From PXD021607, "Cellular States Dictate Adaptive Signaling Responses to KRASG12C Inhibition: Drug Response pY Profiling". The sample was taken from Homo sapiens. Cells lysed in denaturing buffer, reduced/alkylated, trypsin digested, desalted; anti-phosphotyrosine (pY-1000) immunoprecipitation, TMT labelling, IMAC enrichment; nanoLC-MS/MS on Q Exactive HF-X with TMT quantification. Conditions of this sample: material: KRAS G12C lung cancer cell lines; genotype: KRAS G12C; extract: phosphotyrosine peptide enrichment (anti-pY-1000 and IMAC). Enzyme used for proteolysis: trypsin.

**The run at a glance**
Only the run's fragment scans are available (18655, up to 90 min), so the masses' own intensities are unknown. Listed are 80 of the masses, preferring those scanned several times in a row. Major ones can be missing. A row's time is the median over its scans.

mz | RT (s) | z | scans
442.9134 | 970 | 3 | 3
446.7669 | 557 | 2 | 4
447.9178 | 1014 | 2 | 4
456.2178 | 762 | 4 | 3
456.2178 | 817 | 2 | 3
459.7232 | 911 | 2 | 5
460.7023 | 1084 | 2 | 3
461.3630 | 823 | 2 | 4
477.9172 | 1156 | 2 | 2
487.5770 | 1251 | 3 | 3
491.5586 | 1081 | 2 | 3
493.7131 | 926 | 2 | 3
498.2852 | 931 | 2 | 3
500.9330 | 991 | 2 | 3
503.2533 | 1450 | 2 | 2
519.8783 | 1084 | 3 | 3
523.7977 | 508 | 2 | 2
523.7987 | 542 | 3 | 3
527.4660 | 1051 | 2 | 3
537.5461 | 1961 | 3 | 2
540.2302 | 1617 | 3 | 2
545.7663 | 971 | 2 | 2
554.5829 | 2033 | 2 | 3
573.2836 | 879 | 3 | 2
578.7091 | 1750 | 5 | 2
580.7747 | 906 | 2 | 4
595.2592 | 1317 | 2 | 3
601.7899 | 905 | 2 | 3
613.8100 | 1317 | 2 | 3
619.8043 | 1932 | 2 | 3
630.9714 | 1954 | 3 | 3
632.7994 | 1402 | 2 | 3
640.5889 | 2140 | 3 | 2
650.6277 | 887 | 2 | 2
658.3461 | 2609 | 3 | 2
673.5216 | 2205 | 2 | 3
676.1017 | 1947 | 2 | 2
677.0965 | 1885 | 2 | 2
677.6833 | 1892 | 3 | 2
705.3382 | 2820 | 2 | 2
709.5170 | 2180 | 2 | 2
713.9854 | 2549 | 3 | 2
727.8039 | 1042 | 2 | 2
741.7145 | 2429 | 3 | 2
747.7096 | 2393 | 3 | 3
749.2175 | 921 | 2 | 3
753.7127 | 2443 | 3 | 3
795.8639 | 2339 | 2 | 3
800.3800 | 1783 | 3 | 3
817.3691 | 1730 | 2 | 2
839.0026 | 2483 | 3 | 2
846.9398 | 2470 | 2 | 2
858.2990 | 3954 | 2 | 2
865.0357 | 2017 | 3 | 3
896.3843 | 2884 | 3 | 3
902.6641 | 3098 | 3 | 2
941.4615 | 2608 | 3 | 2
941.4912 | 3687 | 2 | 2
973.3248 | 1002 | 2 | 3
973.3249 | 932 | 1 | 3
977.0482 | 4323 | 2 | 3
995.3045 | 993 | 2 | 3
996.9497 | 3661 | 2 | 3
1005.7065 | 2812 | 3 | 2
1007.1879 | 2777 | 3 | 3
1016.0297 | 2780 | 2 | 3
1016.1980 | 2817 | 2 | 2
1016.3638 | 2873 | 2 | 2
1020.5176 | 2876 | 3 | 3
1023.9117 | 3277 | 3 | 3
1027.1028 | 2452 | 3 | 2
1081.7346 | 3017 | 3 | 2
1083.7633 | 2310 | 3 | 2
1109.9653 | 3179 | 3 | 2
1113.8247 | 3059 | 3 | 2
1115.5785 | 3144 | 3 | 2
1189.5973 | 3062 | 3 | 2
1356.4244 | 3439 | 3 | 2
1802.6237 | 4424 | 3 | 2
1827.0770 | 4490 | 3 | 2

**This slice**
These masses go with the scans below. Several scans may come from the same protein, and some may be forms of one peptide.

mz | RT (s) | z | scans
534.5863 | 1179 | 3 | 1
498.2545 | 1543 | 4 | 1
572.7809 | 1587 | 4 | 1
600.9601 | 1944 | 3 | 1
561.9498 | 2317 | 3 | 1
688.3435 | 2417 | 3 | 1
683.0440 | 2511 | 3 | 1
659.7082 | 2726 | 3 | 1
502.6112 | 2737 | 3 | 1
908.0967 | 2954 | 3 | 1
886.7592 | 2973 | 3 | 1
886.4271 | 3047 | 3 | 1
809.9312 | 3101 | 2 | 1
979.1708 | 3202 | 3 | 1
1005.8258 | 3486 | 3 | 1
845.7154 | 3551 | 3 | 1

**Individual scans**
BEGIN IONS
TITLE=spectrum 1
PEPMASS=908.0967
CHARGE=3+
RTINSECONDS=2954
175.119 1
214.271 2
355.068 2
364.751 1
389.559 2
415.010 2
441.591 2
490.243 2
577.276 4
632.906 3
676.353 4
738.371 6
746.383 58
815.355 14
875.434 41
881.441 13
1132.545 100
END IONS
Leading candidate: [TMT6plex]-Y[Phospho]ENVPLIGRAS[Phospho]PPPTYSPSMR at M+1 0.90
From: Protein tweety homolog 2 (TTYH2, Q9BSA4)
Identified fragments:
y1 175.119
y4 490.243
y5 577.276
b9^2 676.353
b11-H3PO4^2 746.383
b4 815.355
y10 1132.545

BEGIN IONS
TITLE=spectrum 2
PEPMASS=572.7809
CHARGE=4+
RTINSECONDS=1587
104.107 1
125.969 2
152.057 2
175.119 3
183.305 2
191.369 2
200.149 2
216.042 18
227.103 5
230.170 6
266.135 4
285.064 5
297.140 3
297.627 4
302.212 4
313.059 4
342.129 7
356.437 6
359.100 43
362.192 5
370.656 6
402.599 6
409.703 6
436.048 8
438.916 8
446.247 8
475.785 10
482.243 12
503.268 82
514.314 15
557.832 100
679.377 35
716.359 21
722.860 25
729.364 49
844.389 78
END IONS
Leading candidate: [TMT6plex]-DTGPEDSY[Phospho]SSSAIHRK[TMT6plex] 0.85
From: FERM domain-containing protein 6 (FRMD6, Q96NE9)
Identified fragments:
Imm-Y(ph) 216.042
internal PE 227.103
cleaved tag 230.170
internal PED 342.129
b2 446.247
y10^3 482.243
b3 503.268
y7^2 514.314
y8^2 557.832
y10^2 722.860
b5 729.364
b6 844.389

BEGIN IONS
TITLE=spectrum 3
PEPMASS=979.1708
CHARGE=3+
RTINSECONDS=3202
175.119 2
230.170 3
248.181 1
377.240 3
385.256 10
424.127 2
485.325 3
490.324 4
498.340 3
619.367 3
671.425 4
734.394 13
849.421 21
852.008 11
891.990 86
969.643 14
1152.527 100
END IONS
Leading candidate: [TMT6plex]-FLEDDTSDPTY[Phospho]TSALGGK[TMT6plex]IPIR at M+1 0.85 or [TMT6plex]-FLEDDTSDPT[Phospho]YTSALGGK[TMT6plex]IPIR at M+1 0.10
The site of the modification is ambiguous.
From: Ephrin type-B receptor 2 (EPHB2, P29323)
Identified fragments for the leading candidate:
y1 175.119
cleaved tag 230.170
b1 377.240
y3 385.256
y7^2 485.325
b2 490.324
y4 498.340
b3 619.367
y11^2 671.425
b4 734.394
b5 849.421
y14^2 891.990
y7 969.643
b8 1152.527

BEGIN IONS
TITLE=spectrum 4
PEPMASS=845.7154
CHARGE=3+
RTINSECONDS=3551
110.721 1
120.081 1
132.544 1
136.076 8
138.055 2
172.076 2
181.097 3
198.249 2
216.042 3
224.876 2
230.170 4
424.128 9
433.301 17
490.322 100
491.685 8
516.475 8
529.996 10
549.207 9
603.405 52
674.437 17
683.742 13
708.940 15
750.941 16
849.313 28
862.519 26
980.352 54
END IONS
Leading candidate: [TMT6plex]-FLEDDT[Phospho]SDPTY[Phospho]TSALGGK[TMT6plex] 0.35 or [TMT6plex]-FLEDDTS[Phospho]DPTY[Phospho]TSALGGK[TMT6plex] 0.30 or [TMT6plex]-FLEDDTSDPT[Phospho]Y[Phospho]TSALGGK[TMT6plex] 0.05 or [TMT6plex]-FLEDDT[Phospho]S[Phospho]DPTYTSALGGK[TMT6plex] 0.05
The site of the modification is ambiguous.
From: Ephrin type-B receptor 2 (EPHB2, P29323), if the peptide is right
Identified fragments for the leading candidate:
Imm-F 120.081
Imm-Y 136.076
Imm-Y(ph) 216.042
cleaved tag 230.170
y2 433.301
b2 490.322
y4 603.405
y5 674.437
y7 862.519

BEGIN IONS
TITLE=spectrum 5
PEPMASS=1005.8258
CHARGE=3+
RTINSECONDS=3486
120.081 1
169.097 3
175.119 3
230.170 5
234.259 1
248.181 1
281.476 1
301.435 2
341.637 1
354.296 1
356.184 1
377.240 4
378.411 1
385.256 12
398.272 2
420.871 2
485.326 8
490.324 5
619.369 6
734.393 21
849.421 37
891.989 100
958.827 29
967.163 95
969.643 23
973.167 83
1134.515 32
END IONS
Leading candidate: [TMT6plex]-FLEDDTS[Phospho]DPTY[Phospho]TSALGGK[TMT6plex]IPIR at M+1 0.50 or [TMT6plex]-FLEDDT[Phospho]SDPTY[Phospho]TSALGGK[TMT6plex]IPIR at M+1 0.20
The site of the modification is ambiguous.
From: Ephrin type-B receptor 2 (EPHB2, P29323), if the peptide is right
Identified fragments for the leading candidate:
Imm-F 120.081
y1 175.119
cleaved tag 230.170
b1 377.240
y3 385.256
y7^2 485.326
b2 490.324
b3 619.369
b4 734.393
b5 849.421
y14^2 891.989
y7 969.643
b8-H3PO4 1134.515

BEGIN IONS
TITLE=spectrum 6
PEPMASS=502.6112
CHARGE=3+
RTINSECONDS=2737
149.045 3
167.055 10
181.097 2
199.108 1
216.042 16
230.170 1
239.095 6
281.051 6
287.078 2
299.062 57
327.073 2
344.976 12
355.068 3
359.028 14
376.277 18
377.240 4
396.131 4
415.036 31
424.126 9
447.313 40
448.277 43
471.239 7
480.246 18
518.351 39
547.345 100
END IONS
Leading candidate: [TMT6plex]-FAVPTY[Phospho]AAK[TMT6plex] 0.85 or [TMT6plex]-FAVPT[Phospho]YAAK[TMT6plex] 0.15
The site of the modification is ambiguous.
From: Disintegrin and metalloproteinase domain-containing protein 9 (ADAM9, Q13443)
Identified fragments for the leading candidate:
internal PT-H2O 181.097
internal PT 199.108
Imm-Y(ph) 216.042
cleaved tag 230.170
y1 376.277
b1 377.240
y2 447.313
b2 448.277
y6-H2O^2 471.239
y6^2 480.246
y3 518.351
b3 547.345

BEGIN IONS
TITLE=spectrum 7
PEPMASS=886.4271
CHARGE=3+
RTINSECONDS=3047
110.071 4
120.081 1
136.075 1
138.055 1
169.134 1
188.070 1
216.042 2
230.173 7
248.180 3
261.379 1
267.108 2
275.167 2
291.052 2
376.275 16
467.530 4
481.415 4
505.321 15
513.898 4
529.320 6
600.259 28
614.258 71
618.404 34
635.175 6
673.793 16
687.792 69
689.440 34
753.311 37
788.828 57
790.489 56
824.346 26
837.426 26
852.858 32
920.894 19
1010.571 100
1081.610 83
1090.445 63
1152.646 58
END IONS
Leading candidate: [TMT6plex]-MQQY[Phospho]TEHFMAAGYTAIEK[TMT6plex] 0.99
From: Ephrin type-A receptor 2 (EPHA2, P29317)
Identified fragments:
Imm-H 110.071
Imm-F 120.081
Imm-Y 136.075
Imm-Y(ph) 216.042
internal EH 267.108
y1 376.275
y2 505.321
b7^2 614.258
y3 618.404
b8^2 687.792
y4 689.440
b9^2 753.311
b10^2 788.828
y5 790.489
b11^2 824.346
b12^2 852.858
y7 1010.571
y8 1081.610
b6 1090.445
y9 1152.646

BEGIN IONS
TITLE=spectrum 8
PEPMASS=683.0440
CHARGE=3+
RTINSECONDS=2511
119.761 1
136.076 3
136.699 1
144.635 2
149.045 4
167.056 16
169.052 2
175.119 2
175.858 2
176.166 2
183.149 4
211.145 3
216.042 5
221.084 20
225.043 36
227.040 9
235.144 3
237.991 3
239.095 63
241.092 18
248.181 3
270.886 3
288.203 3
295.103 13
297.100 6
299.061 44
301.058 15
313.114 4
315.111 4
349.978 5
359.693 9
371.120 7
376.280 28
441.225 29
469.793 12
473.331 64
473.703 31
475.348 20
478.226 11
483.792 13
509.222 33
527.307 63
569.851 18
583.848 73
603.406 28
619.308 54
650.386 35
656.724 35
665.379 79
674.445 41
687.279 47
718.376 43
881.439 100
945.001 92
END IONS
Leading candidate: [TMT6plex]-K[TMT6plex]ESYSIYVY[Phospho]K[TMT6plex] 0.99
From: Histone H2B type 3-B (H2BC26, Q8N257) (or a close relative)
Identified fragments:
Imm-Y 136.076
Imm-Y(ph) 216.042
y3^2 359.693
y1 376.280
y4^2 441.225
b4^2 483.792
b5^2 527.307
b6^2 583.848
y2 619.308
precursor-H3PO4^3 650.386
b7^2 665.379
y3 718.376
y4 881.439

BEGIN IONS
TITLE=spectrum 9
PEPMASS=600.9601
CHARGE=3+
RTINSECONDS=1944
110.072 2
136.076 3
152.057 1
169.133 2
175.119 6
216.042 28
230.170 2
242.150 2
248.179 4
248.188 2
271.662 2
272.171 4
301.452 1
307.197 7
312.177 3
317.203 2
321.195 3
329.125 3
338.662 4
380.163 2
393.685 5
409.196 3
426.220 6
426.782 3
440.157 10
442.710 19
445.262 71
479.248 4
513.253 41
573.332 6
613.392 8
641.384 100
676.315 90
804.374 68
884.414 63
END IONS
Leading candidate: [TMT6plex]-SQPVY[Phospho]IQYSNHR 0.99
From: Polypyrimidine tract-binding protein 3 (PTBP3, O95758)
Identified fragments:
Imm-H 110.072
Imm-Y 136.076
y1 175.119
Imm-Y(ph) 216.042
cleaved tag 230.170
internal IQ 242.150
y2 312.177
b1 317.203
y5^2 338.662
y6-H2O^2 393.685
y3-NH3 409.196
y3 426.220
internal PVY[Phospho] 440.157
b2 445.262
y4 513.253
a4 613.392
b4 641.384
y5 676.315
y6 804.374
b5 884.414

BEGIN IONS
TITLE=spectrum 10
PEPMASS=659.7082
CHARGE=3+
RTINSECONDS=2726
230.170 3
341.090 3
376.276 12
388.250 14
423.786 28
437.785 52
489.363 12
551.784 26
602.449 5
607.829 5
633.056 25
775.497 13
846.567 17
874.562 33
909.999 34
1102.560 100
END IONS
Leading candidate: [TMT6plex]-K[TMT6plex]MGVPY[Phospho]C[Carbamidomethyl]IIK[TMT6plex] at M+1 0.99
From: Large ribosomal subunit protein eL8 (RPL7A, P62424)
Identified fragments:
cleaved tag 230.170
internal PY[Phospho] 341.090
y1 376.276
b3^2 388.250
b4^2 437.785
y2 489.363
y6^2 551.784
y3 602.449
b6^2 607.829
b3 775.497
a4 846.567
b4 874.562
y6 1102.560

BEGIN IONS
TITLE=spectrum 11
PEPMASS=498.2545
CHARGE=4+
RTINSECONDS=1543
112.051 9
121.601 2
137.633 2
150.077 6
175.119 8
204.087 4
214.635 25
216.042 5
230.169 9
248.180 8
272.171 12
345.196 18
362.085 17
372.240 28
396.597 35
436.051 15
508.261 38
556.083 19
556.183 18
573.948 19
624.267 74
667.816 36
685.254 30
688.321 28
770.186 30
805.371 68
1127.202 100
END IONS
Leading candidate: [TMT6plex]-DYPQY[Phospho]RDNK[TMT6plex]PR 0.98
From: Protein PRRC2C (PRRC2C, Q9Y520)
Identified fragments:
y1 175.119
Imm-Y(ph) 216.042
cleaved tag 230.169
y2 272.171
b1 345.196
y4^2 372.240
b2 508.261
b7^2 624.267

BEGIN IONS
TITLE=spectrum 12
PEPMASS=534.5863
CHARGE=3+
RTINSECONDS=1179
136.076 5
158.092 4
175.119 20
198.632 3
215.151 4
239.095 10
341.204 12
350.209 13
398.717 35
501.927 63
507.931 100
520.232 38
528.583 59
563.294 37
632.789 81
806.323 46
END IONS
Leading candidate: [TMT6plex]-GHTRDY[Phospho]PQYR 0.99
From: Protein PRRC2C (PRRC2C, Q9Y520)
Identified fragments:
Imm-Y 136.076
y1-NH3 158.092
y1 175.119
b4^2 341.204
b5^2 398.717
precursor-H3PO4^3 501.927
b6^2 520.232
precursor-H2O^3 528.583
y4 563.294
b8^2 632.789
y5 806.323

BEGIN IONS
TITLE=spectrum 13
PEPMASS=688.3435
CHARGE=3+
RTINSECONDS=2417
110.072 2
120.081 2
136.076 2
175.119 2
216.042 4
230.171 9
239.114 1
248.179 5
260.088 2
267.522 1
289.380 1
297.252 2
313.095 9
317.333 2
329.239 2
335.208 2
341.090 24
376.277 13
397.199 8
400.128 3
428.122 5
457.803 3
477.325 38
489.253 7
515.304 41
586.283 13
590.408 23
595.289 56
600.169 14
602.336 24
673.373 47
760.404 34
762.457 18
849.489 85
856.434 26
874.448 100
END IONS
Leading candidate: [TMT6plex]-DGSLASNPY[Phospho]SGDLTK[TMT6plex] 0.98
From: Ubiquitin-associated protein 2-like (UBAP2L, Q14157)
Identified fragments:
Imm-Y 136.076
Imm-Y(ph) 216.042
cleaved tag 230.171
internal SGD 260.088
internal PY[Phospho]-CO 313.095
internal PY[Phospho] 341.090
y1 376.277
internal PY[Phospho]S 428.122
y2 477.325
b3 489.253
y8-H2O^2 586.283
y3 590.408
y8^2 595.289
internal PY[Phospho]SGD 600.169
b4 602.336
b5 673.373
b6 760.404
y5 762.457
y6 849.489
b7-H2O 856.434
b7 874.448

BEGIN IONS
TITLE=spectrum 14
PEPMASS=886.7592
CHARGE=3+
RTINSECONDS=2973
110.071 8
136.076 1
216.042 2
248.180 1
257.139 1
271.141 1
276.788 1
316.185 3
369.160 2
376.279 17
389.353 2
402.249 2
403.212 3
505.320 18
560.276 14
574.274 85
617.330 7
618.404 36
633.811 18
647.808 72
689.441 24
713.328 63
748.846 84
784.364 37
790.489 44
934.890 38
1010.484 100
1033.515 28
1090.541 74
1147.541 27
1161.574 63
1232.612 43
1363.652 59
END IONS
Leading candidate: [TMT6plex]-MQQYTEHFMAAGY[Phospho]TAIEK[TMT6plex] at M+1 0.99
From: Ephrin type-A receptor 2 (EPHA2, P29317)
Identified fragments:
Imm-H 110.071
Imm-Y 136.076
Imm-Y(ph) 216.042
y1 376.279
y2 505.320
b7^2 574.274
b3 617.330
y3 618.404
b8^2 647.808
y4 689.441
b9^2 713.328
b10^2 748.846
b11^2 784.364
y5 790.489
b6 1010.484
y6 1033.515
y7 1090.541
b7 1147.541
y8 1161.574
y9 1232.612
y10 1363.652

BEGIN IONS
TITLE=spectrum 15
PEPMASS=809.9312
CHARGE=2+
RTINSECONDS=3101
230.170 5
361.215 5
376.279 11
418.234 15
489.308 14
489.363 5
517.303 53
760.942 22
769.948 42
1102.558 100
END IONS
Leading candidate: [TMT6plex]-MGVPY[Phospho]C[Carbamidomethyl]IIK[TMT6plex] 0.99
From: Large ribosomal subunit protein eL8 (RPL7A, P62424)
Identified fragments:
cleaved tag 230.170
b1 361.215
y1 376.279
b2 418.234
a3 489.308
y2 489.363
b3 517.303
precursor-H3PO4^2 760.942
y6 1102.558

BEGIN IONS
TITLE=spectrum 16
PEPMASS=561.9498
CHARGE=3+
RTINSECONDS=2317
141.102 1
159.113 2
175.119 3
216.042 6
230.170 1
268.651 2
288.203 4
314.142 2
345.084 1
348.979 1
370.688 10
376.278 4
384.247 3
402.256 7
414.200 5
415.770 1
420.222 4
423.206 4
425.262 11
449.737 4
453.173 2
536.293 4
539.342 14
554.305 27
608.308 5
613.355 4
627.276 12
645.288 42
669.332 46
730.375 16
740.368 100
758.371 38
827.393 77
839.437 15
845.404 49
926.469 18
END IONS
Leading candidate: [TMT6plex]-ATY[Phospho]LSVADEHLR 0.99
From: Protein tweety homolog 2 (TTYH2, Q9BSA4)
Identified fragments:
y1 175.119
Imm-Y(ph) 216.042
cleaved tag 230.170
y4-H2O^2 268.651
y2 288.203
internal TY[Phospho] 345.084
y6^2 370.688
b2-H2O 384.247
b2 402.256
y7^2 420.222
y3 425.262
internal ADEH 453.173
y4-H2O 536.293
y4 554.305
b3-H2O 627.276
b3 645.288
y5 669.332
a4 730.375
y6 740.368
b4 758.371
b5-H2O 827.393
y7 839.437
b5 845.404
y8 926.469

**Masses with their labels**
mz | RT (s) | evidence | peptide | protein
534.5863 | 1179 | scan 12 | [TMT6plex]-GHTRDY[Phospho]PQYR | PRRC2C
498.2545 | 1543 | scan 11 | [TMT6plex]-DYPQY[Phospho]RDNK[TMT6plex]PR | PRRC2C
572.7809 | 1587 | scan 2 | [TMT6plex]-DTGPEDSY[Phospho]SSSAIHRK[TMT6plex] | FRMD6
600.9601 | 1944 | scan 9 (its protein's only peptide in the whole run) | [TMT6plex]-SQPVY[Phospho]IQYSNHR | PTBP3 (rests on one peptide)
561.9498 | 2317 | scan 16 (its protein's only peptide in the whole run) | [TMT6plex]-ATY[Phospho]LSVADEHLR | TTYH2 (rests on one peptide)
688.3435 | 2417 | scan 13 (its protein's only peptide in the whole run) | [TMT6plex]-DGSLASNPY[Phospho]SGDLTK[TMT6plex] | UBAP2L (rests on one peptide)
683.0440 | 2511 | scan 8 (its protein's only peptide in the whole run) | [TMT6plex]-K[TMT6plex]ESYSIYVY[Phospho]K[TMT6plex] | H2BC26 (or a close relative) (rests on one peptide)
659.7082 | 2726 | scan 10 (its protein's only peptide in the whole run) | [TMT6plex]-K[TMT6plex]MGVPY[Phospho]C[Carbamidomethyl]IIK[TMT6plex] at M+1 | RPL7A (rests on one peptide)
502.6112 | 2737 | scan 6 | [TMT6plex]-FAVPTY[Phospho]AAK[TMT6plex] (site uncertain) | ADAM9
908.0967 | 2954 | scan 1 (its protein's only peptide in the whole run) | [TMT6plex]-Y[Phospho]ENVPLIGRAS[Phospho]PPPTYSPSMR at M+1 | TTYH2 (rests on one peptide)
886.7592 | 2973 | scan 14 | [TMT6plex]-MQQYTEHFMAAGY[Phospho]TAIEK[TMT6plex] at M+1 | EPHA2
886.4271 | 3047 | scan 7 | [TMT6plex]-MQQY[Phospho]TEHFMAAGYTAIEK[TMT6plex] | EPHA2
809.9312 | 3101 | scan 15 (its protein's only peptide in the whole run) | [TMT6plex]-MGVPY[Phospho]C[Carbamidomethyl]IIK[TMT6plex] | RPL7A (rests on one peptide)
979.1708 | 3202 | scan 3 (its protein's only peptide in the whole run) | [TMT6plex]-FLEDDTSDPTY[Phospho]TSALGGK[TMT6plex]IPIR at M+1 (site uncertain) | EPHB2 (rests on one peptide)
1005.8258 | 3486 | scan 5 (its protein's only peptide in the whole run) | [TMT6plex]-FLEDDTS[Phospho]DPTY[Phospho]TSALGGK[TMT6plex]IPIR at M+1 (uncertain) | EPHB2, if the peptide is right (rests on one peptide)
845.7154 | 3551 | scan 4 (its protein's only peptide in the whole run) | [TMT6plex]-FLEDDT[Phospho]SDPTY[Phospho]TSALGGK[TMT6plex] (only a guess) | EPHB2, if the peptide is right (rests on one peptide)

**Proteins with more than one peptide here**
- Scans 1 and 16: 2 peptides of Protein tweety homolog 2 (TTYH2, Q9BSA4). These scans cover residues 494-526 of its 534 residues.
- Scans 10 and 15: 2 peptides of Large ribosomal subunit protein eL8 (RPL7A, P62424). These scans cover residues 176-185 of its 266 residues.
- Scans 11 and 12: 2 peptides of Protein PRRC2C (PRRC2C, Q9Y520). These scans cover residues 1213-1227 of its 2896 residues.